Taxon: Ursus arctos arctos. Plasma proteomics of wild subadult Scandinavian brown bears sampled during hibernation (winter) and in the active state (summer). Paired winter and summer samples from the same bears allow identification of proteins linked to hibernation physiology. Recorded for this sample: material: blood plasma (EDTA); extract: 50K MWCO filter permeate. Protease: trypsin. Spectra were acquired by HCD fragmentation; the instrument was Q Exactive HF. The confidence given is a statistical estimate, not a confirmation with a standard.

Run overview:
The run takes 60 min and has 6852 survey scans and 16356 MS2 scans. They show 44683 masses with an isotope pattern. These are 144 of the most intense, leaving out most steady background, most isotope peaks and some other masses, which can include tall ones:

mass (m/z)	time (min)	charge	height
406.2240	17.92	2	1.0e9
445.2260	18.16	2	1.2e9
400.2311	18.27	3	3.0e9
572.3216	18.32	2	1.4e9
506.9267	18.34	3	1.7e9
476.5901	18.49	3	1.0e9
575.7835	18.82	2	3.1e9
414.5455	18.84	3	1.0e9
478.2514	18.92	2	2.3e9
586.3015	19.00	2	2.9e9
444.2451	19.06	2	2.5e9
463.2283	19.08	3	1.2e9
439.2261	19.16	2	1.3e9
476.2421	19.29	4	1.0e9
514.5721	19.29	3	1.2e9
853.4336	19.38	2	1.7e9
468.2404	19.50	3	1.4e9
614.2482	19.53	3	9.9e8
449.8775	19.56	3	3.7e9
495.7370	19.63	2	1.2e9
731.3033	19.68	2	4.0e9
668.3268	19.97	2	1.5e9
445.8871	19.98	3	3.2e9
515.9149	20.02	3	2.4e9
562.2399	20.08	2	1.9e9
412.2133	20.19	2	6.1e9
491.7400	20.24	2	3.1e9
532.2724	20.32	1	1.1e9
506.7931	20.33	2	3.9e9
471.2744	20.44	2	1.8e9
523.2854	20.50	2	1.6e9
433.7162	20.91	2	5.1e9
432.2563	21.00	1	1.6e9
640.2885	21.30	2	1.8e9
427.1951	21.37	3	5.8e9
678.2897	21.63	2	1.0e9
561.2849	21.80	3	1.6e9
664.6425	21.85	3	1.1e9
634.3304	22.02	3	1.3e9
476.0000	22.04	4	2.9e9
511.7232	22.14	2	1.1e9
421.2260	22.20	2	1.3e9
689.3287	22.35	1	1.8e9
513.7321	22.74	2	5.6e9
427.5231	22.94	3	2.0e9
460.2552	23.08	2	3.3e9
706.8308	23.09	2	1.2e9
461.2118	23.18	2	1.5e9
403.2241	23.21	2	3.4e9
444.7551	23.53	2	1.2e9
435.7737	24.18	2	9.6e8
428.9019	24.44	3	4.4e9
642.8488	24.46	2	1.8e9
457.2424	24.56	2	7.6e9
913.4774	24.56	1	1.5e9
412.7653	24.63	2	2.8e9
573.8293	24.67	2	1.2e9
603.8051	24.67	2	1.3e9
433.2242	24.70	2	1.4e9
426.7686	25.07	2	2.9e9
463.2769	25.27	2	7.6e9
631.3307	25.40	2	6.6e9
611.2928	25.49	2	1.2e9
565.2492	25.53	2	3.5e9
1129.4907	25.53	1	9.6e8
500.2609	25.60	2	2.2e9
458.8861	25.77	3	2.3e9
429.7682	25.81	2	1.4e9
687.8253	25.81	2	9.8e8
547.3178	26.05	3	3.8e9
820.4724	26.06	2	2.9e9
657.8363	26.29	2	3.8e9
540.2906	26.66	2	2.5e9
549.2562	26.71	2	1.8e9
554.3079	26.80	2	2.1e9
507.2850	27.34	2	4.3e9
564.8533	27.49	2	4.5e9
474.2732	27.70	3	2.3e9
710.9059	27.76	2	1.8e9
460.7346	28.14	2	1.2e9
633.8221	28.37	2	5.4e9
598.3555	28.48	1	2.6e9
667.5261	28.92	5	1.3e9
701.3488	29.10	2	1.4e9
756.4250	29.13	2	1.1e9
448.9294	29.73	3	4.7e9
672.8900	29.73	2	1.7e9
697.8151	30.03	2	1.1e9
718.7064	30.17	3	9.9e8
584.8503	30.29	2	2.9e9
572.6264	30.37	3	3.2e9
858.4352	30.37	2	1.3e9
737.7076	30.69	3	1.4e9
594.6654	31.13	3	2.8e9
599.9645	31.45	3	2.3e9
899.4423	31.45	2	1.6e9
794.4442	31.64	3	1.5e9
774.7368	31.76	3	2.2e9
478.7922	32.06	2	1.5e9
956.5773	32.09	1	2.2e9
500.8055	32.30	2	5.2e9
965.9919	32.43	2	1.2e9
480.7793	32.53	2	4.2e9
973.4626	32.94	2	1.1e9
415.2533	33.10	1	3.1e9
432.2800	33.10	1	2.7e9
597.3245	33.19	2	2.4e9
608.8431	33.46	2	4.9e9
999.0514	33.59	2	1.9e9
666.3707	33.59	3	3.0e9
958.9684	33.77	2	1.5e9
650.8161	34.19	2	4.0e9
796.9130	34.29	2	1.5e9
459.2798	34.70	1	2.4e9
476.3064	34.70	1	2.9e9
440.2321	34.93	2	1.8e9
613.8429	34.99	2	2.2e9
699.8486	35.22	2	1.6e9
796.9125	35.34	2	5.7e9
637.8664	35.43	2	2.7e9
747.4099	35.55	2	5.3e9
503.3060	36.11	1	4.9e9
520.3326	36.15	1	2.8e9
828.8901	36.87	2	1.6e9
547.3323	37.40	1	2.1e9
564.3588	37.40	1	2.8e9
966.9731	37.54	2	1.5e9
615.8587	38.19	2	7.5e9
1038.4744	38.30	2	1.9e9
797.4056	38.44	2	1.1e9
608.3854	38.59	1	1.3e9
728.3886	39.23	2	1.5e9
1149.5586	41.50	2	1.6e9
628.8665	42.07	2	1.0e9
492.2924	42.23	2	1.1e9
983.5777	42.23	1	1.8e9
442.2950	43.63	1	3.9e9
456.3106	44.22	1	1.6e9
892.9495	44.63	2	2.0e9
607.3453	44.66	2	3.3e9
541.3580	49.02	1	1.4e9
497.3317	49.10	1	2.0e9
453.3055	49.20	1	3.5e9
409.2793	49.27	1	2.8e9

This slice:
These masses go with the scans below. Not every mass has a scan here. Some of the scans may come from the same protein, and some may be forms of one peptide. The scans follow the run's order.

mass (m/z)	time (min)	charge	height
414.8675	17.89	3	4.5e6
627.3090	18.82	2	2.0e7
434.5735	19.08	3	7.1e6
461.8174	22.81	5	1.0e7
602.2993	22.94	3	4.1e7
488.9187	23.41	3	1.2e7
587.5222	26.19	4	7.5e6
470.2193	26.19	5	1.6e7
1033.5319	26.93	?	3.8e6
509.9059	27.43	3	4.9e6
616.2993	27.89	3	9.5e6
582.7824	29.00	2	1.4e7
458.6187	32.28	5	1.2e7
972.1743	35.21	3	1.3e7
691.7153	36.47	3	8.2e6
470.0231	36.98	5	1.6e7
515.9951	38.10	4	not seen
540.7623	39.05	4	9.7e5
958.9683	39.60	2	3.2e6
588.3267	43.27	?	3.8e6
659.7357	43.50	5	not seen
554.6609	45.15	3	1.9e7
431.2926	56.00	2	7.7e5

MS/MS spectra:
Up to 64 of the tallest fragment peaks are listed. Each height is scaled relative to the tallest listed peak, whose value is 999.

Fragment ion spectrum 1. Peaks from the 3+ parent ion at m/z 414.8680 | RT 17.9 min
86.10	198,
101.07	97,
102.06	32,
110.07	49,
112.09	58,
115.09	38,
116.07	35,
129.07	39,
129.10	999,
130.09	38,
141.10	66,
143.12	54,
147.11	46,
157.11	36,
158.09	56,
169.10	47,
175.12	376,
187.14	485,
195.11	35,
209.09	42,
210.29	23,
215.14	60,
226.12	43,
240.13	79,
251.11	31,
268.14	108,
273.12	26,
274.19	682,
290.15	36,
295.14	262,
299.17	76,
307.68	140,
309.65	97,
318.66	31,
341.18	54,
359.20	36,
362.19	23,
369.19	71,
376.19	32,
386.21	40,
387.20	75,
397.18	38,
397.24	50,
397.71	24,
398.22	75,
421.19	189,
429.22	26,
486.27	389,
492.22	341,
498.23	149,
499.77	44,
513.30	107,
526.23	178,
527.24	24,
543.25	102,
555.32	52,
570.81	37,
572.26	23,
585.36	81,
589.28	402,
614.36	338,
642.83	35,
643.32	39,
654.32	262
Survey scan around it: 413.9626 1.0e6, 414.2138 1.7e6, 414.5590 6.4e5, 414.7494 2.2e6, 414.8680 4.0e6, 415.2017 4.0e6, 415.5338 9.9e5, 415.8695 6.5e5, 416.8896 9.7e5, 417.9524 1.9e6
Candidate: (-17.03)-QREEKPAMDR (prob. 99%)
From: Extracellular matrix protein 1 (ECM1, A0A452RHI7, Ursus americanus)
Peaks accounted for:
86.10	198 = ?,
101.07	97 = imm(Q),
102.06	32 = imm(E),
110.07	49 = ?,
112.09	58 = imm(R-17),
115.09	38 = ?,
116.07	35 = ?,
129.07	39 = ?,
129.10	999 = ?,
130.09	38 = ?,
141.10	66 = ?,
143.12	54 = ?,
147.11	46 = ?,
157.11	36 = y1-18,
158.09	56 = y1-17,
169.10	47 = ?,
175.12	376 = y1,
187.14	485 = ?,
195.11	35 = ?,
209.09	42 = ?,
210.29	23 = ?,
215.14	60 = ?,
226.12	43 = ?,
240.13	79 = ?,
251.11	31 = b2-17,
268.14	108 = b2,
273.12	26 = y2-17,
274.19	682 = ?,
290.15	36 = y2,
295.14	262 = y5(2+),
299.17	76 = ?,
307.68	140 = ?,
309.65	97 = ?,
318.66	31 = b5-18(2+),
341.18	54 = ?,
359.20	36 = ?,
362.19	23 = ?,
369.19	71 = a3,
376.19	32 = b6(2+),
386.21	40 = ?,
387.20	75 = ?,
397.18	38 = b3,
397.24	50 = ?,
397.71	24 = ?,
398.22	75 = ?,
421.19	189 = y3,
429.22	26 = ?,
486.27	389 = ?,
492.22	341 = y4,
498.23	149 = a4,
499.77	44 = ?,
513.30	107 = ?,
526.23	178 = b4,
527.24	24 = ?,
543.25	102 = ?,
555.32	52 = ?,
570.81	37 = ?,
572.26	23 = ?,
585.36	81 = ?,
589.28	402 = y5,
614.36	338 = ?,
642.83	35 = ?,
643.32	39 = ?,
654.32	262 = b5

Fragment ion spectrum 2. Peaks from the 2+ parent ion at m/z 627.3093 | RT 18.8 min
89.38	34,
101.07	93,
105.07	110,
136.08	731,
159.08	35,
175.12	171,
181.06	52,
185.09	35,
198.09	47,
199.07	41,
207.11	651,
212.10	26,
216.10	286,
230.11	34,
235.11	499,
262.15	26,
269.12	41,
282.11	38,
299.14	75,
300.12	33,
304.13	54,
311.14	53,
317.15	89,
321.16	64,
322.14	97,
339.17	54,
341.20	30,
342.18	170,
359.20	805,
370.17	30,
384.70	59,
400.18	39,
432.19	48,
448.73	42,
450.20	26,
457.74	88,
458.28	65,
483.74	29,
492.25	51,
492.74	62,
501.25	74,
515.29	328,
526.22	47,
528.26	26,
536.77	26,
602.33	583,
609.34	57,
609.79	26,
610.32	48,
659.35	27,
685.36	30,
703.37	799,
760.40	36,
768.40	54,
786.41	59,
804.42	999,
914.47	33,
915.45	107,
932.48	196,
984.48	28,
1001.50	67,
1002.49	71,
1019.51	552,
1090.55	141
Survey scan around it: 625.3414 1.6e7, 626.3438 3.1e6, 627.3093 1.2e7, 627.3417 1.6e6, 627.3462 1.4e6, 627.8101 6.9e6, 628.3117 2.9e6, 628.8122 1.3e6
Candidate: YASQTTSGVPSR (prob. 75%); alternatively something unlisted (prob. 25%)
Peaks accounted for:
89.38	34 = ?,
101.07	93 = imm(Q),
105.07	110 = ?,
136.08	731 = imm(Y),
159.08	35 = int(AS),
175.12	171 = y1,
181.06	52 = ?,
185.09	35 = int(PS),
198.09	47 = int(SQ-18),
199.07	41 = ?,
207.11	651 = a2,
212.10	26 = int(QT-18),
216.10	286 = int(SQ),
230.11	34 = int(QT),
235.11	499 = b2,
262.15	26 = y2,
269.12	41 = ?,
282.11	38 = ?,
299.14	75 = int(SQT-18),
300.12	33 = ?,
304.13	54 = b3-18,
311.14	53 = ?,
317.15	89 = int(SQT),
321.16	64 = ?,
322.14	97 = b3,
339.17	54 = ?,
341.20	30 = y3-18,
342.18	170 = y3-17,
359.20	805 = y3,
370.17	30 = ?,
384.70	59 = ?,
400.18	39 = ?,
432.19	48 = b4-18,
448.73	42 = ?,
450.20	26 = b4,
457.74	88 = y9-18(2+),
458.28	65 = y4,
483.74	29 = ?,
492.25	51 = ?,
492.74	62 = ?,
501.25	74 = y10-18(2+),
515.29	328 = y5,
526.22	47 = ?,
528.26	26 = ?,
536.77	26 = y11-18(2+),
602.33	583 = y6,
609.34	57 = ?,
609.79	26 = ?,
610.32	48 = ?,
659.35	27 = ?,
685.36	30 = y7-18,
703.37	799 = y7,
760.40	36 = ?,
768.40	54 = ?,
786.41	59 = y8-18,
804.42	999 = y8,
914.47	33 = y9-18,
915.45	107 = y9-17,
932.48	196 = y9,
984.48	28 = ?,
1001.50	67 = y10-18,
1002.49	71 = y10-17,
1019.51	552 = y10,
1090.55	141 = y11

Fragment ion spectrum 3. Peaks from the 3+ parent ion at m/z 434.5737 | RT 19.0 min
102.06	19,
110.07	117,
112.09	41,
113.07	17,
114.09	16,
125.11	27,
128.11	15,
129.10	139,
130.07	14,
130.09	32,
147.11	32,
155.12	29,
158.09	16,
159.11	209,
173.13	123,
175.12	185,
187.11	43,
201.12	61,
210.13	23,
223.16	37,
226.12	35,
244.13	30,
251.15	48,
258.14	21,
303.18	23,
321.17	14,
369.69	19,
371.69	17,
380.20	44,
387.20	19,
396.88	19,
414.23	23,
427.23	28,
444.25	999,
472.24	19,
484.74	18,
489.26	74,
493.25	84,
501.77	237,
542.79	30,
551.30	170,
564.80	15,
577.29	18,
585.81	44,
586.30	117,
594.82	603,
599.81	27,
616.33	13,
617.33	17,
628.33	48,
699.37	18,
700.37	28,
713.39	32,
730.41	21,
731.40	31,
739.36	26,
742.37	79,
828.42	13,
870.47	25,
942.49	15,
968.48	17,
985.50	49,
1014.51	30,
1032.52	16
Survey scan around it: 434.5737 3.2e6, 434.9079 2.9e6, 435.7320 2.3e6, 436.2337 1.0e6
Candidate: LSVDKNRWQR (prob. 99%)
From: Ig-like domain-containing protein (A0A452RR23, Ursus americanus)
Peaks accounted for:
102.06	19 = ?,
110.07	117 = ?,
112.09	41 = imm(R-17),
113.07	17 = ?,
114.09	16 = ?,
125.11	27 = ?,
128.11	15 = ?,
129.10	139 = ?,
130.07	14 = ?,
130.09	32 = ?,
147.11	32 = ?,
155.12	29 = ?,
158.09	16 = y1-17,
159.11	209 = int(SV-28),
173.13	123 = a2,
175.12	185 = y1,
187.11	43 = int(SV),
201.12	61 = b2,
210.13	23 = ?,
223.16	37 = ?,
226.12	35 = ?,
244.13	30 = int(DK),
251.15	48 = ?,
258.14	21 = ?,
303.18	23 = y2,
321.17	14 = ?,
369.69	19 = ?,
371.69	17 = y5-17(2+),
380.20	44 = y5(2+),
387.20	19 = ?,
396.88	19 = y9(3+),
414.23	23 = ?,
427.23	28 = ?,
444.25	999 = y6(2+),
472.24	19 = ?,
484.74	18 = ?,
489.26	74 = y3,
493.25	84 = y7-17(2+),
501.77	237 = y7(2+),
542.79	30 = y8-17(2+),
551.30	170 = y8(2+),
564.80	15 = ?,
577.29	18 = ?,
585.81	44 = y9-18(2+),
586.30	117 = y9-17(2+),
594.82	603 = y9(2+),
599.81	27 = ?,
616.33	13 = ?,
617.33	17 = ?,
628.33	48 = y4-17,
699.37	18 = ?,
700.37	28 = ?,
713.39	32 = ?,
730.41	21 = ?,
731.40	31 = ?,
739.36	26 = ?,
742.37	79 = y5-17,
828.42	13 = ?,
870.47	25 = y6-17,
942.49	15 = ?,
968.48	17 = ?,
985.50	49 = y7-17,
1014.51	30 = ?,
1032.52	16 = ?

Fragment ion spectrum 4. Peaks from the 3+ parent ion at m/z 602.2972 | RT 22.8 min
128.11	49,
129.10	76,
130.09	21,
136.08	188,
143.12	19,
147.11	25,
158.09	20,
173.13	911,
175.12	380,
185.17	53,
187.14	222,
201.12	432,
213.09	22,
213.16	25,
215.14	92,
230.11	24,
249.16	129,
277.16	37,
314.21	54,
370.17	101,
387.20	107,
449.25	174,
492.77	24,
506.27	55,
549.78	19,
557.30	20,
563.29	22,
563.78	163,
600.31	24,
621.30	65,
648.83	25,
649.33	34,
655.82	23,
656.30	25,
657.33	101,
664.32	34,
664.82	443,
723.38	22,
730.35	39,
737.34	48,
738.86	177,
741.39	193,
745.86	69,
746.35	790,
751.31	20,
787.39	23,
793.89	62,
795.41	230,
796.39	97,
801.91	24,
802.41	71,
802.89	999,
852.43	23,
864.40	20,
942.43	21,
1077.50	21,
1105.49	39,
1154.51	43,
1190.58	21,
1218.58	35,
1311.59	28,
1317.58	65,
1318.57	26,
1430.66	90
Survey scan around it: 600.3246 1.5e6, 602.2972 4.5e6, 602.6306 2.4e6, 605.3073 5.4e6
Candidate: TVIYSDNDRPSGIPDR (prob. 75%); alternatively something unlisted (prob. 25%)
Peaks accounted for:
128.11	49 = ?,
129.10	76 = ?,
130.09	21 = ?,
136.08	188 = imm(Y),
143.12	19 = ?,
147.11	25 = ?,
158.09	20 = y1-17,
173.13	911 = a2,
175.12	380 = y1,
185.17	53 = int(VI-28),
187.14	222 = ?,
201.12	432 = b2,
213.09	22 = int(PD),
213.16	25 = int(VI),
215.14	92 = ?,
230.11	24 = ?,
249.16	129 = int(IY-28),
277.16	37 = int(IY),
314.21	54 = b3,
370.17	101 = y3-17,
387.20	107 = y3,
449.25	174 = y8(2+),
492.77	24 = ?,
506.27	55 = ?,
549.78	19 = ?,
557.30	20 = y5,
563.29	22 = ?,
563.78	163 = y10(2+),
600.31	24 = ?,
621.30	65 = y11(2+),
648.83	25 = ?,
649.33	34 = ?,
655.82	23 = ?,
656.30	25 = y12-17(2+),
657.33	101 = ?,
664.32	34 = ?,
664.82	443 = y12(2+),
723.38	22 = y7-18,
730.35	39 = ?,
737.34	48 = y13-18(2+),
738.86	177 = ?,
741.39	193 = y7,
745.86	69 = ?,
746.35	790 = y13(2+),
751.31	20 = ?,
787.39	23 = ?,
793.89	62 = y14-18(2+),
795.41	230 = ?,
796.39	97 = ?,
801.91	24 = ?,
802.41	71 = ?,
802.89	999 = y14(2+),
852.43	23 = y15(2+),
864.40	20 = ?,
942.43	21 = ?,
1077.50	21 = ?,
1105.49	39 = ?,
1154.51	43 = ?,
1190.58	21 = ?,
1218.58	35 = ?,
1311.59	28 = y12-17,
1317.58	65 = ?,
1318.57	26 = ?,
1430.66	90 = ?

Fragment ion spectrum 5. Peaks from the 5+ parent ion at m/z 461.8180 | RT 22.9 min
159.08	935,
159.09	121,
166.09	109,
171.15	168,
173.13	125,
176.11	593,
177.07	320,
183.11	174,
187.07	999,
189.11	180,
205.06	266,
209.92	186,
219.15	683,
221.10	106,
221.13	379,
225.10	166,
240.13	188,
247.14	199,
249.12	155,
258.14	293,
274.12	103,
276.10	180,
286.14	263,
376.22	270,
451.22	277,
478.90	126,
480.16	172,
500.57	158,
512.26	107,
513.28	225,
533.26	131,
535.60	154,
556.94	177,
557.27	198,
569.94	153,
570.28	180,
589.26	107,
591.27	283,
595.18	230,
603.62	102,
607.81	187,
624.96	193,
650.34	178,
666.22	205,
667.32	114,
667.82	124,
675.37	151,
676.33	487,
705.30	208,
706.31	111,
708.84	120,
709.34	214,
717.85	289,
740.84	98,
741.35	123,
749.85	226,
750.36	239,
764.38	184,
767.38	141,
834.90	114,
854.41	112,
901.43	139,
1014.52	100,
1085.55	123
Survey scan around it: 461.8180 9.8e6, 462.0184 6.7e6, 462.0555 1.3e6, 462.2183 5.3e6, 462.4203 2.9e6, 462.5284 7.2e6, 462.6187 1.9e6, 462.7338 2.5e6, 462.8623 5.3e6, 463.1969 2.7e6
Candidate: GEVFTCAVM(+15.99)HEALHNHHTQK (prob. 98%)
From: Ig-like domain-containing protein (A0A452RR23, Ursus americanus)
Peaks accounted for:
159.08	935 = a2,
159.09	121 = ?,
166.09	109 = ?,
171.15	168 = ?,
173.13	125 = ?,
176.11	593 = ?,
177.07	320 = int(TC-28),
183.11	174 = ?,
187.07	999 = b2,
189.11	180 = ?,
205.06	266 = int(TC),
209.92	186 = ?,
219.15	683 = int(VF-28),
221.10	106 = ?,
221.13	379 = int(FT-28),
225.10	166 = ?,
240.13	188 = ?,
247.14	199 = int(VF),
249.12	155 = int(FT),
258.14	293 = a3,
274.12	103 = int(CAV),
276.10	180 = int(TCA),
286.14	263 = b3,
376.22	270 = y3,
451.22	277 = y7(2+),
478.90	126 = ?,
480.16	172 = ?,
500.57	158 = ?,
512.26	107 = ?,
513.28	225 = y4,
533.26	131 = y13(3+),
535.60	154 = ?,
556.94	177 = y14(3+),
557.27	198 = y14(3+) isotope,
569.94	153 = ?,
570.28	180 = ?,
589.26	107 = ?,
591.27	283 = y15(3+),
595.18	230 = ?,
603.62	102 = ?,
607.81	187 = y10(2+),
624.96	193 = y16(3+),
650.34	178 = y5,
666.22	205 = ?,
667.32	114 = y11-18(2+),
667.82	124 = y11-17(2+),
675.37	151 = ?,
676.33	487 = y11(2+),
705.30	208 = ?,
706.31	111 = ?,
708.84	120 = ?,
709.34	214 = ?,
717.85	289 = y12-64(2+),
740.84	98 = y12-18(2+),
741.35	123 = y12-17(2+),
749.85	226 = y12(2+),
750.36	239 = ?,
764.38	184 = y6,
767.38	141 = ?,
834.90	114 = y14(2+),
854.41	112 = ?,
901.43	139 = y7,
1014.52	100 = y8,
1085.55	123 = y9

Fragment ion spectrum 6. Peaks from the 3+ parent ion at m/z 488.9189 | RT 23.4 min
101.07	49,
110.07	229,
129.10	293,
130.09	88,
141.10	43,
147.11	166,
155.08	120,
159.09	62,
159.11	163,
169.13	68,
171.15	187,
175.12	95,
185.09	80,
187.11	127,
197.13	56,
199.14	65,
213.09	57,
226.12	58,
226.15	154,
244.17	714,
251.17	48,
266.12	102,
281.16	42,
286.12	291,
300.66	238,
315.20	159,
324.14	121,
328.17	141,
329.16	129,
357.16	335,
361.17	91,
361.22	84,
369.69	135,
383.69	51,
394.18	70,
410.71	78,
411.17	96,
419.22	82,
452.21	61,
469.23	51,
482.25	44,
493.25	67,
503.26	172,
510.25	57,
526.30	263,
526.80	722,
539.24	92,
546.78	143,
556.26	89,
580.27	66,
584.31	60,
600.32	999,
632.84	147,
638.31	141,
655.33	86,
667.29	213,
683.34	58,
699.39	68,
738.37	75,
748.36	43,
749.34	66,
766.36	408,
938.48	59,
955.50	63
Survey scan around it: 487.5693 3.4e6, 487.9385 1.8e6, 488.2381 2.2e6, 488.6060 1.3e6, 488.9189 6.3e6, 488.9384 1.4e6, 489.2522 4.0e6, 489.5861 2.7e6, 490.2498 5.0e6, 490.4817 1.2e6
Candidate: unknown

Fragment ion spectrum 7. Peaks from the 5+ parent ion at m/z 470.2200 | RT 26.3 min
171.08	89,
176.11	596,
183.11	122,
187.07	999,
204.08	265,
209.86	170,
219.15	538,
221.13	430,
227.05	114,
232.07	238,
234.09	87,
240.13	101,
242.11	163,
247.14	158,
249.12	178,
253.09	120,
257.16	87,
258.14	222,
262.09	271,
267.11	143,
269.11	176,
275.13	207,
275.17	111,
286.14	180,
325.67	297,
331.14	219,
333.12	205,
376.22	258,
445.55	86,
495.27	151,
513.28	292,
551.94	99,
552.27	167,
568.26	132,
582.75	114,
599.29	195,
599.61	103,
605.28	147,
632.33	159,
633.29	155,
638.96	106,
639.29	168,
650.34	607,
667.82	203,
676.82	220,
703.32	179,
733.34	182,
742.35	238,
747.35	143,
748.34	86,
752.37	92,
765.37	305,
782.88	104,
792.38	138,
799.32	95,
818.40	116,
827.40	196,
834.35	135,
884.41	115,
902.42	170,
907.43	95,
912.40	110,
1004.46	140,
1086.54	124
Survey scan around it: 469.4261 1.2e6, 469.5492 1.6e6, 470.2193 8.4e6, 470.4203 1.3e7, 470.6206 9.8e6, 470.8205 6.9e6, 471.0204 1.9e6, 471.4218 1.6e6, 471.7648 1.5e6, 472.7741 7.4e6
Relative to scan 5, the neutral mass is about 42.01 Da heavier. Recurring here: scan 5's b2, b3, y3, y4 and y5. Shifted by that mass, divided by the ion's charge: that scan's y15(3+) to 605.28, y16(3+) to 638.96.
Candidate: GEVFTC(+57.02)AVMHEALHN(+0.98)HHTQK (prob. 99%)
From: Ig-like domain-containing protein (A0A452RR23, Ursus americanus)
Peaks accounted for:
171.08	89 = ?,
176.11	596 = ?,
183.11	122 = ?,
187.07	999 = b2,
204.08	265 = int(C(+57.02)A-28),
209.86	170 = ?,
219.15	538 = int(VF-28),
221.13	430 = int(FT-28),
227.05	114 = ?,
232.07	238 = int(C(+57.02)A),
234.09	87 = int(TC(+57.02)-28),
240.13	101 = ?,
242.11	163 = ?,
247.14	158 = int(VF),
249.12	178 = int(FT),
253.09	120 = int(HN(+0.98)),
257.16	87 = y2-18,
258.14	222 = a3,
262.09	271 = int(TC(+57.02)),
267.11	143 = int(HE),
269.11	176 = int(MH),
275.13	207 = int(HH),
275.17	111 = y2,
286.14	180 = b3,
325.67	297 = y5(2+),
331.14	219 = int(C(+57.02)AV),
333.12	205 = int(TC(+57.02)A),
376.22	258 = y3,
445.55	86 = ?,
495.27	151 = y4-18,
513.28	292 = y4,
551.94	99 = y14(3+),
552.27	167 = y14(3+) isotope,
568.26	132 = ?,
582.75	114 = ?,
599.29	195 = y10-18(2+),
599.61	103 = ?,
605.28	147 = y15(3+),
632.33	159 = y5-18,
633.29	155 = ?,
638.96	106 = y16(3+),
639.29	168 = y16(3+) isotope,
650.34	607 = y5,
667.82	203 = y11-18(2+),
676.82	220 = y11(2+),
703.32	179 = ?,
733.34	182 = y12-18(2+),
742.35	238 = y12(2+),
747.35	143 = y6-18,
748.34	86 = y6-17,
752.37	92 = ?,
765.37	305 = y6,
782.88	104 = y13-18(2+),
792.38	138 = ?,
799.32	95 = ?,
818.40	116 = y14-18(2+),
827.40	196 = y14(2+),
834.35	135 = ?,
884.41	115 = y7-18,
902.42	170 = y7,
907.43	95 = ?,
912.40	110 = ?,
1004.46	140 = ?,
1086.54	124 = y9

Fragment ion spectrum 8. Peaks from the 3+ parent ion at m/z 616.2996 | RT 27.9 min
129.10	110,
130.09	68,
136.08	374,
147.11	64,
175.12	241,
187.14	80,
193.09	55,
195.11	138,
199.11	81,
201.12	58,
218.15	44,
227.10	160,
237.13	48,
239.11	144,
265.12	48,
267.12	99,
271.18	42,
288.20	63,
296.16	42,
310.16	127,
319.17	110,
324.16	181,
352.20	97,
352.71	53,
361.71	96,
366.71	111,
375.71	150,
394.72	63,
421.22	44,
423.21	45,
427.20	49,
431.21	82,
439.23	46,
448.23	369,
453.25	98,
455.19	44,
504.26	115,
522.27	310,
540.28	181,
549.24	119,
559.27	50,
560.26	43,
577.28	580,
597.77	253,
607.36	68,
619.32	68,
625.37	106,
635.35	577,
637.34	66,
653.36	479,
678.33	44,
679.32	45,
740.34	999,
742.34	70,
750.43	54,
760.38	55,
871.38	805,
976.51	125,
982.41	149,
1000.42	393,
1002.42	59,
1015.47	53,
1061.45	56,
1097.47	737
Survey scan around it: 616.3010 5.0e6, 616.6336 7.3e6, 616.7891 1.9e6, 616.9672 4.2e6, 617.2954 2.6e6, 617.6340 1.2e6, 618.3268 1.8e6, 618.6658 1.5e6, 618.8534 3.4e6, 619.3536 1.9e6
Candidate: LTHTSLPPEMYEC(+57.02)LR (prob. 99%)
From: Lumican (LUM, A0A452R5H4, Ursus americanus)
Peaks accounted for:
129.10	110 = ?,
130.09	68 = ?,
136.08	374 = imm(Y),
147.11	64 = ?,
175.12	241 = y1,
187.14	80 = a2,
193.09	55 = ?,
195.11	138 = int(PP),
199.11	81 = int(PE-28),
201.12	58 = int(SL),
218.15	44 = ?,
227.10	160 = int(PE),
237.13	48 = ?,
239.11	144 = int(TH),
265.12	48 = ?,
267.12	99 = ?,
271.18	42 = y2-17,
288.20	63 = y2,
296.16	42 = ?,
310.16	127 = ?,
319.17	110 = ?,
324.16	181 = int(PPE),
352.20	97 = b3,
352.71	53 = ?,
361.71	96 = ?,
366.71	111 = b7-18(2+),
375.71	150 = b7(2+),
394.72	63 = ?,
421.22	44 = ?,
423.21	45 = ?,
427.20	49 = ?,
431.21	82 = y3-17,
439.23	46 = int(HTSL),
448.23	369 = y3,
453.25	98 = b4,
455.19	44 = int(PPEM),
504.26	115 = ?,
522.27	310 = b5-18,
540.28	181 = b5,
549.24	119 = y8(2+),
559.27	50 = y4-18,
560.26	43 = ?,
577.28	580 = y4,
597.77	253 = y9(2+),
607.36	68 = ?,
619.32	68 = ?,
625.37	106 = a6,
635.35	577 = b6-18,
637.34	66 = ?,
653.36	479 = b6,
678.33	44 = ?,
679.32	45 = ?,
740.34	999 = y5,
742.34	70 = ?,
750.43	54 = ?,
760.38	55 = ?,
871.38	805 = y6,
976.51	125 = b9,
982.41	149 = y7-18,
1000.42	393 = y7,
1002.42	59 = ?,
1015.47	53 = ?,
1061.45	56 = ?,
1097.47	737 = y8

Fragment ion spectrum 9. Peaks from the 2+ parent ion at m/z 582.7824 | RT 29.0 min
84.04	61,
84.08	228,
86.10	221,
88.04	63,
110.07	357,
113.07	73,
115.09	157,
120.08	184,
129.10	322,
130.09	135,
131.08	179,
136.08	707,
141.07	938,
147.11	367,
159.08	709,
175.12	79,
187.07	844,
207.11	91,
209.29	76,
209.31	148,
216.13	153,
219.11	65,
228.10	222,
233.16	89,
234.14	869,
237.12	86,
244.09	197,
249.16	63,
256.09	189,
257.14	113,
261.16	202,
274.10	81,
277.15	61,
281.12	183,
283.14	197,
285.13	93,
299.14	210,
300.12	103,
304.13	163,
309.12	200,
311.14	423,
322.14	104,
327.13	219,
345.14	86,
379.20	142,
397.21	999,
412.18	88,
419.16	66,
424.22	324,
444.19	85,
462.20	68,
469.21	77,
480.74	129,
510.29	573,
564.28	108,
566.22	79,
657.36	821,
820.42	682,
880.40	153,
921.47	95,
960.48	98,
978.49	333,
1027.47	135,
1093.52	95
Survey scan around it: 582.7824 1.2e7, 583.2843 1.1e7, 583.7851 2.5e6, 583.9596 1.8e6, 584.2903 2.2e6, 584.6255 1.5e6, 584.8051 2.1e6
Candidate: ADGTYFLYSK (prob. 99%)
From: Ig-like domain-containing protein (A0A452RR23, Ursus americanus)
Peaks accounted for:
84.04	61 = ?,
84.08	228 = imm(K-17),
86.10	221 = imm(L/I),
88.04	63 = imm(D),
110.07	357 = ?,
113.07	73 = ?,
115.09	157 = ?,
120.08	184 = imm(F),
129.10	322 = y1-18,
130.09	135 = y1-17,
131.08	179 = ?,
136.08	707 = imm(Y),
141.07	938 = ?,
147.11	367 = y1,
159.08	709 = a2,
175.12	79 = ?,
187.07	844 = b2,
207.11	91 = ?,
209.29	76 = ?,
209.31	148 = ?,
216.13	153 = y2-18,
219.11	65 = ?,
228.10	222 = ?,
233.16	89 = int(FL-28),
234.14	869 = y2,
237.12	86 = ?,
244.09	197 = b3,
249.16	63 = int(LY-28),
256.09	189 = int(DGT-18),
257.14	113 = ?,
261.16	202 = int(FL),
274.10	81 = int(DGT),
277.15	61 = int(LY),
281.12	183 = ?,
283.14	197 = int(YF-28),
285.13	93 = ?,
299.14	210 = ?,
300.12	103 = ?,
304.13	163 = int(GTY-18),
309.12	200 = ?,
311.14	423 = int(YF),
322.14	104 = int(GTY),
327.13	219 = b4-18,
345.14	86 = b4,
379.20	142 = y3-18,
397.21	999 = y3,
412.18	88 = int(TYF),
419.16	66 = ?,
424.22	324 = int(YFL),
444.19	85 = ?,
462.20	68 = ?,
469.21	77 = int(GTYF),
480.74	129 = y8-18(2+),
510.29	573 = y4,
564.28	108 = ?,
566.22	79 = ?,
657.36	821 = y5,
820.42	682 = y6,
880.40	153 = ?,
921.47	95 = y7,
960.48	98 = y8-18,
978.49	333 = y8,
1027.47	135 = ?,
1093.52	95 = y9

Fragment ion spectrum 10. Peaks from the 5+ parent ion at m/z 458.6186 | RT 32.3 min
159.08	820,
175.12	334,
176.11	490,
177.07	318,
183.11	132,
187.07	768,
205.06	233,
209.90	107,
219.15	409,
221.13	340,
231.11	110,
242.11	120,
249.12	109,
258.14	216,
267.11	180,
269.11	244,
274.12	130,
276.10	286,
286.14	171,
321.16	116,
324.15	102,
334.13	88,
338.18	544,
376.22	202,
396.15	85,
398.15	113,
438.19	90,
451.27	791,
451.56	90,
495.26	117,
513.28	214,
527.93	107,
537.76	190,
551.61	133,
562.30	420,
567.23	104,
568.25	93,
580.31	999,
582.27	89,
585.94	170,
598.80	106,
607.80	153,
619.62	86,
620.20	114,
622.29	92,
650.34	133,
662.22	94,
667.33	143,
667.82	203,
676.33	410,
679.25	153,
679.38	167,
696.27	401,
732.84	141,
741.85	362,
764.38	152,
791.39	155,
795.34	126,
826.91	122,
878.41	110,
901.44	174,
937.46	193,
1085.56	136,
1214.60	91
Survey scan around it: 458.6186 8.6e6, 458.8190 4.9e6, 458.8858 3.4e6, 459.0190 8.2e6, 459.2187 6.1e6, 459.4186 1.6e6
Relative to scan 5, the neutral mass is about 16.00 Da lighter. Shared peaks include that scan's y3, y4, y5, y6, y7, y9, y10(2+) and y11(2+). Shifted by that mass, divided by the ion's charge: scan 5's y12(2+) to 741.85, y13(3+) to 527.93, y14(2+) to 826.91, y14(3+) to 551.61.
Candidate: EVFTC(+57.02)AVMHEALHNHHTQK (prob. 99%)
From: Ig-like domain-containing protein (A0A452RR23, Ursus americanus)
Peaks accounted for:
159.08	820 = ?,
175.12	334 = ?,
176.11	490 = ?,
177.07	318 = ?,
183.11	132 = ?,
187.07	768 = ?,
205.06	233 = ?,
209.90	107 = ?,
219.15	409 = ?,
221.13	340 = ?,
231.11	110 = ?,
242.11	120 = ?,
249.12	109 = ?,
258.14	216 = y2-17,
267.11	180 = ?,
269.11	244 = ?,
274.12	130 = ?,
276.10	286 = ?,
286.14	171 = ?,
321.16	116 = ?,
324.15	102 = ?,
334.13	88 = ?,
338.18	544 = ?,
376.22	202 = y3,
396.15	85 = ?,
398.15	113 = int(MHE),
438.19	90 = ?,
451.27	791 = ?,
451.56	90 = ?,
495.26	117 = y4-18,
513.28	214 = y4,
527.93	107 = y13(3+),
537.76	190 = ?,
551.61	133 = y14(3+),
562.30	420 = ?,
567.23	104 = ?,
568.25	93 = ?,
580.31	999 = ?,
582.27	89 = ?,
585.94	170 = ?,
598.80	106 = y10-18(2+),
607.80	153 = y10(2+),
619.62	86 = ?,
620.20	114 = ?,
622.29	92 = ?,
650.34	133 = y5,
662.22	94 = ?,
667.33	143 = y11-18(2+),
667.82	203 = y11-17(2+),
676.33	410 = y11(2+),
679.25	153 = ?,
679.38	167 = ?,
696.27	401 = ?,
732.84	141 = y12-18(2+),
741.85	362 = y12(2+),
764.38	152 = y6,
791.39	155 = y13(2+),
795.34	126 = ?,
826.91	122 = y14(2+),
878.41	110 = ?,
901.44	174 = y7,
937.46	193 = ?,
1085.56	136 = y9,
1214.60	91 = y10

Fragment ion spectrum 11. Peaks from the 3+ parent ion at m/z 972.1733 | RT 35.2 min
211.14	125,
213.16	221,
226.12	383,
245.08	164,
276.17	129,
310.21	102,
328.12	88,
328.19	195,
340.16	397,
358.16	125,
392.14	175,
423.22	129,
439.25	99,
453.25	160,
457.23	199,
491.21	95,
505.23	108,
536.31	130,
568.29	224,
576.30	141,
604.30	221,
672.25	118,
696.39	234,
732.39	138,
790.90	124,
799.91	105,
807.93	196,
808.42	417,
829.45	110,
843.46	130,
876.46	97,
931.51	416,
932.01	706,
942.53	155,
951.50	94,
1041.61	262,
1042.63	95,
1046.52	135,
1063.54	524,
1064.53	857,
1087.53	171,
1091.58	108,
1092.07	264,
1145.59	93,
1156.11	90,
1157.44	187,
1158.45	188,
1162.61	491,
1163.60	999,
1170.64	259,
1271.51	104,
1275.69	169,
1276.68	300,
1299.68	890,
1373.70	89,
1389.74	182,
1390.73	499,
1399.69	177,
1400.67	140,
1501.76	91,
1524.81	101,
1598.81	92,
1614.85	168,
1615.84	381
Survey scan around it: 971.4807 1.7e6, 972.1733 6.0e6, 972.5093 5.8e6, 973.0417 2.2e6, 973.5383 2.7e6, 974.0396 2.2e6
Candidate: N(+0.98)LQVALTSKQQSLETAMSFVARNTFK via the M+1 peak (prob. 20%); alternatively NLQVALTSKQ(+0.98)QSLETAMSFVARNTFK via the M+1 peak (prob. 10%); alternatively NLQ(+0.98)VALTSKQQSLETAMSFVARNTFK via the M+1 peak (prob. 5%); alternatively NLQVALTSKQQ(+0.98)SLETAMSFVARNTFK via the M+1 peak (prob. 5%); alternatively something unlisted (prob. 60%)
From: Collagen alpha-3(VI) chain (COL6A3, A0A452R4B2, Ursus americanus), if the peptide is right
Peaks accounted for, assuming the first:
211.14	125 = ?,
213.16	221 = ?,
226.12	383 = ?,
245.08	164 = ?,
276.17	129 = ?,
310.21	102 = ?,
328.12	88 = ?,
328.19	195 = ?,
340.16	397 = ?,
358.16	125 = ?,
392.14	175 = ?,
423.22	129 = ?,
439.25	99 = ?,
453.25	160 = ?,
457.23	199 = ?,
491.21	95 = ?,
505.23	108 = ?,
536.31	130 = ?,
568.29	224 = ?,
576.30	141 = ?,
604.30	221 = ?,
672.25	118 = ?,
696.39	234 = ?,
732.39	138 = ?,
790.90	124 = ?,
799.91	105 = ?,
807.93	196 = y14(2+),
808.42	417 = ?,
829.45	110 = ?,
843.46	130 = ?,
876.46	97 = ?,
931.51	416 = ?,
932.01	706 = ?,
942.53	155 = ?,
951.50	94 = ?,
1041.61	262 = ?,
1042.63	95 = ?,
1046.52	135 = ?,
1063.54	524 = ?,
1064.53	857 = ?,
1087.53	171 = ?,
1091.58	108 = ?,
1092.07	264 = ?,
1145.59	93 = ?,
1156.11	90 = ?,
1157.44	187 = ?,
1158.45	188 = ?,
1162.61	491 = ?,
1163.60	999 = ?,
1170.64	259 = ?,
1271.51	104 = ?,
1275.69	169 = ?,
1276.68	300 = ?,
1299.68	890 = b12,
1373.70	89 = ?,
1389.74	182 = ?,
1390.73	499 = y25-18(2+),
1399.69	177 = ?,
1400.67	140 = ?,
1501.76	91 = y13,
1524.81	101 = b14-17,
1598.81	92 = ?,
1614.85	168 = y14,
1615.84	381 = ?

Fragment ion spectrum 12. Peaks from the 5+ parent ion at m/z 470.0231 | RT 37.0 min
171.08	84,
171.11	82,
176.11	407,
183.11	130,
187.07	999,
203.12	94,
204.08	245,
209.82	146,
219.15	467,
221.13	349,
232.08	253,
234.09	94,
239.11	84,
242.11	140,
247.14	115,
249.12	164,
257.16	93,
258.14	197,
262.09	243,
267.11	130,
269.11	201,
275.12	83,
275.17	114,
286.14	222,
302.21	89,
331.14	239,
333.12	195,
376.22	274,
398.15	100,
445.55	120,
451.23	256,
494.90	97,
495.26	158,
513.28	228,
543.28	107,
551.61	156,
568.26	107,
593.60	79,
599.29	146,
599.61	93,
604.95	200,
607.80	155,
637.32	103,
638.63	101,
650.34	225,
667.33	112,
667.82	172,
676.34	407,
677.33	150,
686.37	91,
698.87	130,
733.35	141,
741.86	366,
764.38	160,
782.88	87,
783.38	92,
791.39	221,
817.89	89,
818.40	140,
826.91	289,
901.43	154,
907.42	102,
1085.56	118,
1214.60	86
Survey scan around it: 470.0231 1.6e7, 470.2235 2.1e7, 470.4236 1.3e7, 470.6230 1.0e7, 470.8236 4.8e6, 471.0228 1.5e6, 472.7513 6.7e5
Against scan 7, this peptide measures about 0.98 Da lighter. Shared peaks include scan 7's b2, b3, y2, y3, y4 and y5. Shifted by that mass, divided by the ion's charge: that scan's y6 to 764.38, y7 to 901.43, y9 to 1085.56, y11(2+) to 676.34, y12(2+) to 741.86.
Candidate: GEVFTC(+57.02)AVMHEALHNHHTQK (prob. 99%)
From: Ig-like domain-containing protein (A0A452RR23, Ursus americanus)
Peaks accounted for:
171.08	84 = ?,
171.11	82 = int(AV),
176.11	407 = ?,
183.11	130 = ?,
187.07	999 = b2,
203.12	94 = ?,
204.08	245 = int(C(+57.02)A-28),
209.82	146 = ?,
219.15	467 = int(VF-28),
221.13	349 = int(FT-28),
232.08	253 = int(C(+57.02)A),
234.09	94 = int(TC(+57.02)-28),
239.11	84 = int(HT),
242.11	140 = ?,
247.14	115 = int(VF),
249.12	164 = int(FT),
257.16	93 = y2-18,
258.14	197 = a3,
262.09	243 = int(TC(+57.02)),
267.11	130 = int(HE),
269.11	201 = int(MH),
275.12	83 = int(HH),
275.17	114 = y2,
286.14	222 = b3,
302.21	89 = ?,
331.14	239 = int(C(+57.02)AV),
333.12	195 = int(TC(+57.02)A),
376.22	274 = y3,
398.15	100 = int(MHE),
445.55	120 = ?,
451.23	256 = y7(2+),
494.90	97 = y12(3+),
495.26	158 = y4-18,
513.28	228 = y4,
543.28	107 = y9(2+),
551.61	156 = y14(3+),
568.26	107 = ?,
593.60	79 = ?,
599.29	146 = y10-17(2+),
599.61	93 = ?,
604.95	200 = y15(3+),
607.80	155 = y10(2+),
637.32	103 = ?,
638.63	101 = y16(3+),
650.34	225 = y5,
667.33	112 = y11-18(2+),
667.82	172 = y11-17(2+),
676.34	407 = y11(2+),
677.33	150 = ?,
686.37	91 = ?,
698.87	130 = ?,
733.35	141 = y12-17(2+),
741.86	366 = y12(2+),
764.38	160 = y6,
782.88	87 = y13-17(2+),
783.38	92 = y13-17(2+) isotope,
791.39	221 = y13(2+),
817.89	89 = y14-18(2+),
818.40	140 = y14-17(2+),
826.91	289 = y14(2+),
901.43	154 = y7,
907.42	102 = ?,
1085.56	118 = y9,
1214.60	86 = y10

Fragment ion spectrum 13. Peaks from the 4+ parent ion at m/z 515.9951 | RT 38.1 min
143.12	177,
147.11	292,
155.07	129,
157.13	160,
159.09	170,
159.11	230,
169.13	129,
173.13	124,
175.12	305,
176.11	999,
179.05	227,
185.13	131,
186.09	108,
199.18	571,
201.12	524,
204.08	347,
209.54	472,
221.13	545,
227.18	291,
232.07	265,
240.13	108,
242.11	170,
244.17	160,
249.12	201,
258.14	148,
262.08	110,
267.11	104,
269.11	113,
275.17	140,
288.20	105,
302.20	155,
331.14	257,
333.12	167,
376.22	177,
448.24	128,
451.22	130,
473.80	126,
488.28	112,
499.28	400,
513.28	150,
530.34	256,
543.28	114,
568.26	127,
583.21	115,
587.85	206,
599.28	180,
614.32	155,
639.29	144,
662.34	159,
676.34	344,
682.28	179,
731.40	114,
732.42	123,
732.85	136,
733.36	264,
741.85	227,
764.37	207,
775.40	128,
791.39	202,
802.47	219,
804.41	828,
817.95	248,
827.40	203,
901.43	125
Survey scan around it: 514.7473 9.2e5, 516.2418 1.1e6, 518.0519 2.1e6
Against scan 10, the neutral mass is about 228.11 Da lighter. Recurring here: that scan's y3, y4, y6, y7, y11(2+), y12(2+) and y13(2+).
Candidate: FTC(+57.02)AVMHEALHNHHTQK (prob. 99%)
From: Ig-like domain-containing protein (A0A452RR23, Ursus americanus)
Peaks accounted for:
143.12	177 = ?,
147.11	292 = y1,
155.07	129 = ?,
157.13	160 = ?,
159.09	170 = ?,
159.11	230 = ?,
169.13	129 = ?,
173.13	124 = ?,
175.12	305 = ?,
176.11	999 = ?,
179.05	227 = ?,
185.13	131 = ?,
186.09	108 = ?,
199.18	571 = ?,
201.12	524 = ?,
204.08	347 = ?,
209.54	472 = ?,
221.13	545 = a2,
227.18	291 = ?,
232.07	265 = ?,
240.13	108 = ?,
242.11	170 = ?,
244.17	160 = ?,
249.12	201 = b2,
258.14	148 = y2-17,
262.08	110 = ?,
267.11	104 = ?,
269.11	113 = ?,
275.17	140 = y2,
288.20	105 = ?,
302.20	155 = ?,
331.14	257 = int(C(+57.02)AV),
333.12	167 = int(TC(+57.02)A),
376.22	177 = y3,
448.24	128 = ?,
451.22	130 = y7(2+),
473.80	126 = ?,
488.28	112 = ?,
499.28	400 = ?,
513.28	150 = y4,
530.34	256 = ?,
543.28	114 = y9(2+),
568.26	127 = ?,
583.21	115 = ?,
587.85	206 = ?,
599.28	180 = ?,
614.32	155 = ?,
639.29	144 = ?,
662.34	159 = ?,
676.34	344 = y11(2+),
682.28	179 = ?,
731.40	114 = ?,
732.42	123 = ?,
732.85	136 = y12-18(2+),
733.36	264 = ?,
741.85	227 = y12(2+),
764.37	207 = y6,
775.40	128 = ?,
791.39	202 = y13(2+),
802.47	219 = ?,
804.41	828 = ?,
817.95	248 = ?,
827.40	203 = ?,
901.43	125 = y7

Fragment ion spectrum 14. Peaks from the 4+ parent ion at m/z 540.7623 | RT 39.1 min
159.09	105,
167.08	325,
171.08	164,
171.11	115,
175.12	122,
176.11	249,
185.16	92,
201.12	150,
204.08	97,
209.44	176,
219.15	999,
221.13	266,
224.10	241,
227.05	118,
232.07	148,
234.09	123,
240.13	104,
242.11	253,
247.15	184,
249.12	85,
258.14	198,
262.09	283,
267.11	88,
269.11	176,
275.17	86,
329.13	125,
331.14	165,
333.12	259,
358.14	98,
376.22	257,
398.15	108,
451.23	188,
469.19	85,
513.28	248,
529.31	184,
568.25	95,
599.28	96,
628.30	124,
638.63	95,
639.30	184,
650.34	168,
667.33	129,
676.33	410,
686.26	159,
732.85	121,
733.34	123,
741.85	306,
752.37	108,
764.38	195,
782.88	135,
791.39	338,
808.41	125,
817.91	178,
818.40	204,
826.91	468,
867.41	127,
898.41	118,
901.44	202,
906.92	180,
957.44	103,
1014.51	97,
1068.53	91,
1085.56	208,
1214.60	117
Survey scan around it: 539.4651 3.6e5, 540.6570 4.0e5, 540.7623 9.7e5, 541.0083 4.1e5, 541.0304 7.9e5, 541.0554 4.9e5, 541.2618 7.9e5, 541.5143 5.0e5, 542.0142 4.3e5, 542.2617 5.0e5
Against scan 13, the neutral mass is about 99.07 Da heavier. Recurring here: scan 13's y3, y4, y6, y7, y7(2+), y11(2+), y12(2+) and y13(2+).
Candidate: VFTC(+57.02)AVMHEALHNHHTQK (prob. 99%)
From: Ig-like domain-containing protein (A0A452RR23, Ursus americanus)
Peaks accounted for:
159.09	105 = ?,
167.08	325 = ?,
171.08	164 = ?,
171.11	115 = int(AV),
175.12	122 = ?,
176.11	249 = ?,
185.16	92 = ?,
201.12	150 = ?,
204.08	97 = int(C(+57.02)A-28),
209.44	176 = ?,
219.15	999 = a2,
221.13	266 = int(FT-28),
224.10	241 = ?,
227.05	118 = ?,
232.07	148 = int(C(+57.02)A),
234.09	123 = int(TC(+57.02)-28),
240.13	104 = ?,
242.11	253 = ?,
247.15	184 = b2,
249.12	85 = int(FT),
258.14	198 = y2-17,
262.09	283 = int(TC(+57.02)),
267.11	88 = int(HE),
269.11	176 = int(MH),
275.17	86 = y2,
329.13	125 = ?,
331.14	165 = int(C(+57.02)AV),
333.12	259 = int(TC(+57.02)A),
358.14	98 = ?,
376.22	257 = y3,
398.15	108 = int(MHE),
451.23	188 = y7(2+),
469.19	85 = int(MHEA),
513.28	248 = y4,
529.31	184 = ?,
568.25	95 = ?,
599.28	96 = ?,
628.30	124 = ?,
638.63	95 = y16(3+),
639.30	184 = ?,
650.34	168 = y5,
667.33	129 = y11-18(2+),
676.33	410 = y11(2+),
686.26	159 = ?,
732.85	121 = y12-18(2+),
733.34	123 = y12-17(2+),
741.85	306 = y12(2+),
752.37	108 = ?,
764.38	195 = y6,
782.88	135 = y13-17(2+),
791.39	338 = y13(2+),
808.41	125 = ?,
817.91	178 = y14-18(2+),
818.40	204 = y14-17(2+),
826.91	468 = y14(2+),
867.41	127 = ?,
898.41	118 = y15-17(2+),
901.44	202 = y7,
906.92	180 = y15(2+),
957.44	103 = y16(2+),
1014.51	97 = y8,
1068.53	91 = y9-17,
1085.56	208 = y9,
1214.60	117 = y10

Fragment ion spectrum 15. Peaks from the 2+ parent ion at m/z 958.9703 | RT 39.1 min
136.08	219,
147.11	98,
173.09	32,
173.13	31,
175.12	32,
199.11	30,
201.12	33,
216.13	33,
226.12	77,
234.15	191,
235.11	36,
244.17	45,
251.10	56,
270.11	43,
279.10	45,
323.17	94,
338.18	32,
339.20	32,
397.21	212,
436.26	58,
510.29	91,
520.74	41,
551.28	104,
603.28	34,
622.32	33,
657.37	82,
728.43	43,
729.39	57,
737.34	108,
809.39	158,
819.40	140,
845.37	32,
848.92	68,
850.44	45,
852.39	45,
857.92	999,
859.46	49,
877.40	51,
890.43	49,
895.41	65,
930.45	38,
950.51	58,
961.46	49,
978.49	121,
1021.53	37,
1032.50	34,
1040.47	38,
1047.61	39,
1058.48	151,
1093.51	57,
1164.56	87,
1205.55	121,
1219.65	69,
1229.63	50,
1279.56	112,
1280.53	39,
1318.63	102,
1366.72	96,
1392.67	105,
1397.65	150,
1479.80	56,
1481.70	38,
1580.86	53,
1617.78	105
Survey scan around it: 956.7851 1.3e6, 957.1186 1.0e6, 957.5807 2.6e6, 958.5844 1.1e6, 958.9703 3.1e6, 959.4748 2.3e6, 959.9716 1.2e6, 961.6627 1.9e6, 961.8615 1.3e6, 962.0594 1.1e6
Compared with scan 9, the neutral mass is about 752.38 Da heavier. Recurring here: scan 9's y1, y2, y4, y8 and y9.
Candidate: TTPPQLDADGTYFLYSK (prob. 99%)
From: Ig-like domain-containing protein (A0A452RR23, Ursus americanus)
Peaks accounted for:
136.08	219 = imm(Y),
147.11	98 = y1,
173.09	32 = ?,
173.13	31 = ?,
175.12	32 = ?,
199.11	30 = int(TP),
201.12	33 = ?,
216.13	33 = y2-18,
226.12	77 = int(PQ),
234.15	191 = y2,
235.11	36 = ?,
244.17	45 = ?,
251.10	56 = int(YS),
270.11	43 = ?,
279.10	45 = ?,
323.17	94 = int(PPQ),
338.18	32 = ?,
339.20	32 = int(PQL),
397.21	212 = b4,
436.26	58 = int(PPQL),
510.29	91 = y4,
520.74	41 = ?,
551.28	104 = int(PPQLD),
603.28	34 = ?,
622.32	33 = int(PPQLDA),
657.37	82 = ?,
728.43	43 = ?,
729.39	57 = ?,
737.34	108 = ?,
809.39	158 = y14(2+),
819.40	140 = ?,
845.37	32 = ?,
848.92	68 = y15-18(2+),
850.44	45 = ?,
852.39	45 = ?,
857.92	999 = y15(2+),
859.46	49 = ?,
877.40	51 = ?,
890.43	49 = ?,
895.41	65 = ?,
930.45	38 = ?,
950.51	58 = ?,
961.46	49 = y8-17,
978.49	121 = y8,
1021.53	37 = ?,
1032.50	34 = ?,
1040.47	38 = ?,
1047.61	39 = ?,
1058.48	151 = ?,
1093.51	57 = y9,
1164.56	87 = y10,
1205.55	121 = ?,
1219.65	69 = ?,
1229.63	50 = ?,
1279.56	112 = ?,
1280.53	39 = ?,
1318.63	102 = ?,
1366.72	96 = ?,
1392.67	105 = y12,
1397.65	150 = ?,
1479.80	56 = ?,
1481.70	38 = ?,
1580.86	53 = ?,
1617.78	105 = y14

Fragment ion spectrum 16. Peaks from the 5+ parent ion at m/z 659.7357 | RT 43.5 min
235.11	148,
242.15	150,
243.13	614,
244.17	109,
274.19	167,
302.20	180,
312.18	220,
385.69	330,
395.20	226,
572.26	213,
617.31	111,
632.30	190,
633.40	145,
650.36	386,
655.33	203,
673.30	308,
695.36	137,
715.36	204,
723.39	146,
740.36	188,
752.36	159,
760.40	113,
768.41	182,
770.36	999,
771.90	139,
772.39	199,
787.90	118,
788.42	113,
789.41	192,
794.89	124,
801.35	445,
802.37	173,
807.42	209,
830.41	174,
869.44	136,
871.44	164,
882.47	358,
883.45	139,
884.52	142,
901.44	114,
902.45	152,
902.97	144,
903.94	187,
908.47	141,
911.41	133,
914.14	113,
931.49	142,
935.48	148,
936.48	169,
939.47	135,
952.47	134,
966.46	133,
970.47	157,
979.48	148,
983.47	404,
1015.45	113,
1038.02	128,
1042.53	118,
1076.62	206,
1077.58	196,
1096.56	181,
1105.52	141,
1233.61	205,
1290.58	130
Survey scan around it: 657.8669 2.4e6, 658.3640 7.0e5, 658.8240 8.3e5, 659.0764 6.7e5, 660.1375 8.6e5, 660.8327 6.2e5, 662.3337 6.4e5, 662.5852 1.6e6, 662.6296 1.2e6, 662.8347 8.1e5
Candidate: LETPDFELFKDGVTQELVHLNVPTMEHR (prob. 40%); alternatively something unlisted (prob. 60%)
Peaks accounted for:
235.11	148 = ?,
242.15	150 = ?,
243.13	614 = b2,
244.17	109 = ?,
274.19	167 = ?,
302.20	180 = ?,
312.18	220 = y2,
385.69	330 = y6(2+),
395.20	226 = ?,
572.26	213 = y4,
617.31	111 = y10(2+),
632.30	190 = ?,
633.40	145 = ?,
650.36	386 = ?,
655.33	203 = ?,
673.30	308 = y5,
695.36	137 = ?,
715.36	204 = ?,
723.39	146 = y12(2+),
740.36	188 = ?,
752.36	159 = y6-18,
760.40	113 = ?,
768.41	182 = ?,
770.36	999 = y6,
771.90	139 = ?,
772.39	199 = ?,
787.90	118 = y13(2+),
788.42	113 = ?,
789.41	192 = ?,
794.89	124 = ?,
801.35	445 = ?,
802.37	173 = ?,
807.42	209 = ?,
830.41	174 = ?,
869.44	136 = y7,
871.44	164 = ?,
882.47	358 = ?,
883.45	139 = ?,
884.52	142 = ?,
901.44	114 = ?,
902.45	152 = y15(2+),
902.97	144 = ?,
903.94	187 = ?,
908.47	141 = b24(3+),
911.41	133 = ?,
914.14	113 = ?,
931.49	142 = ?,
935.48	148 = ?,
936.48	169 = ?,
939.47	135 = ?,
952.47	134 = ?,
966.46	133 = y8-17,
970.47	157 = ?,
979.48	148 = ?,
983.47	404 = y8,
1015.45	113 = ?,
1038.02	128 = y18(2+),
1042.53	118 = ?,
1076.62	206 = ?,
1077.58	196 = ?,
1096.56	181 = y9,
1105.52	141 = ?,
1233.61	205 = y10,
1290.58	130 = ?

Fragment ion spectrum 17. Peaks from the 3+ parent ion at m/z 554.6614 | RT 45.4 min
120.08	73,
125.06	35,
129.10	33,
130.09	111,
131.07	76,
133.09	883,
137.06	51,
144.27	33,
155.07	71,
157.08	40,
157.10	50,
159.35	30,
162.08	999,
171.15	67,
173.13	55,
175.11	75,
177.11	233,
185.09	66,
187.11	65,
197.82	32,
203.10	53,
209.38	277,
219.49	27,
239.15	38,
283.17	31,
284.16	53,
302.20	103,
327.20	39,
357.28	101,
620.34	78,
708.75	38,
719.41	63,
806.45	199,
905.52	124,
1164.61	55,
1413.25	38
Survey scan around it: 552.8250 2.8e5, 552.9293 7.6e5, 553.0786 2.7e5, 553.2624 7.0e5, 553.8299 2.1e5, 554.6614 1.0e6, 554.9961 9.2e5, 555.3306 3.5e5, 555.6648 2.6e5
Candidate: unidentified

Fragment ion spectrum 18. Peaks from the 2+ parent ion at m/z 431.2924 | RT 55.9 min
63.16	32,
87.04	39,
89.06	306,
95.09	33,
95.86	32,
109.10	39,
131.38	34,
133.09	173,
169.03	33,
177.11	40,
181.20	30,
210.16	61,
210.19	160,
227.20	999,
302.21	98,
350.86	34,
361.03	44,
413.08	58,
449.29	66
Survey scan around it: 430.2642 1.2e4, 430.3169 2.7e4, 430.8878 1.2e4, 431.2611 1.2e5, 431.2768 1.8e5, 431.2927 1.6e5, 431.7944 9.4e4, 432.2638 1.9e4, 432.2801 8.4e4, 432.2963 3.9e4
Candidate: no reliable match

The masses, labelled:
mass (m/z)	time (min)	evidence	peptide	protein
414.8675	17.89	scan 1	(-17.03)-QREEKPAMDR	ECM1
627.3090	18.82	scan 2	YASQTTSGVPSR (uncertain)	-
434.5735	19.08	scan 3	LSVDKNRWQR	Ig-like domain-containing protein (A0A452RR23)
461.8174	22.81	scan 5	GEVFTCAVM(+15.99)HEALHNHHTQK	Ig-like domain-containing protein (A0A452RR23)
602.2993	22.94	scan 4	TVIYSDNDRPSGIPDR (uncertain)	-
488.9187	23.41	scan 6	no label	-
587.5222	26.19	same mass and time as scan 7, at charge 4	GEVFTC(+57.02)AVMHEALHN(+0.98)HHTQK	Ig-like domain-containing protein (A0A452RR23)
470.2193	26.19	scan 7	GEVFTC(+57.02)AVMHEALHN(+0.98)HHTQK	Ig-like domain-containing protein (A0A452RR23)
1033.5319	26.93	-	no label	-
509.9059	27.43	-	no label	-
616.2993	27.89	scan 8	LTHTSLPPEMYEC(+57.02)LR	LUM
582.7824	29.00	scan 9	ADGTYFLYSK	Ig-like domain-containing protein (A0A452RR23)
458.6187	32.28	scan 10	EVFTC(+57.02)AVMHEALHNHHTQK	Ig-like domain-containing protein (A0A452RR23)
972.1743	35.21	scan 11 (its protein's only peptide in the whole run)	N(+0.98)LQVALTSKQQSLETAMSFVARNTFK via the M+1 peak (only a guess)	COL6A3, if the peptide is right (rests on one peptide)
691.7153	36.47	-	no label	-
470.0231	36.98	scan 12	GEVFTC(+57.02)AVMHEALHNHHTQK	Ig-like domain-containing protein (A0A452RR23)
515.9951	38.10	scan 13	FTC(+57.02)AVMHEALHNHHTQK	Ig-like domain-containing protein (A0A452RR23)
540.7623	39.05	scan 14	VFTC(+57.02)AVMHEALHNHHTQK	Ig-like domain-containing protein (A0A452RR23)
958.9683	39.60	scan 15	TTPPQLDADGTYFLYSK	Ig-like domain-containing protein (A0A452RR23)
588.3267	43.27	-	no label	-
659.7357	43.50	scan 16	LETPDFELFKDGVTQELVHLNVPTMEHR (only a guess)	-
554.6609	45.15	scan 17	no label	-
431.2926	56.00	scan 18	no label	-

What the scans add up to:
- Scans 3, 5, 7, 9, 10, 12, 13, 14 and 15: 7 peptides of Ig-like domain-containing protein (A0A452RR23, Ursus americanus). These scans cover residues 295-341 of its 396 residues.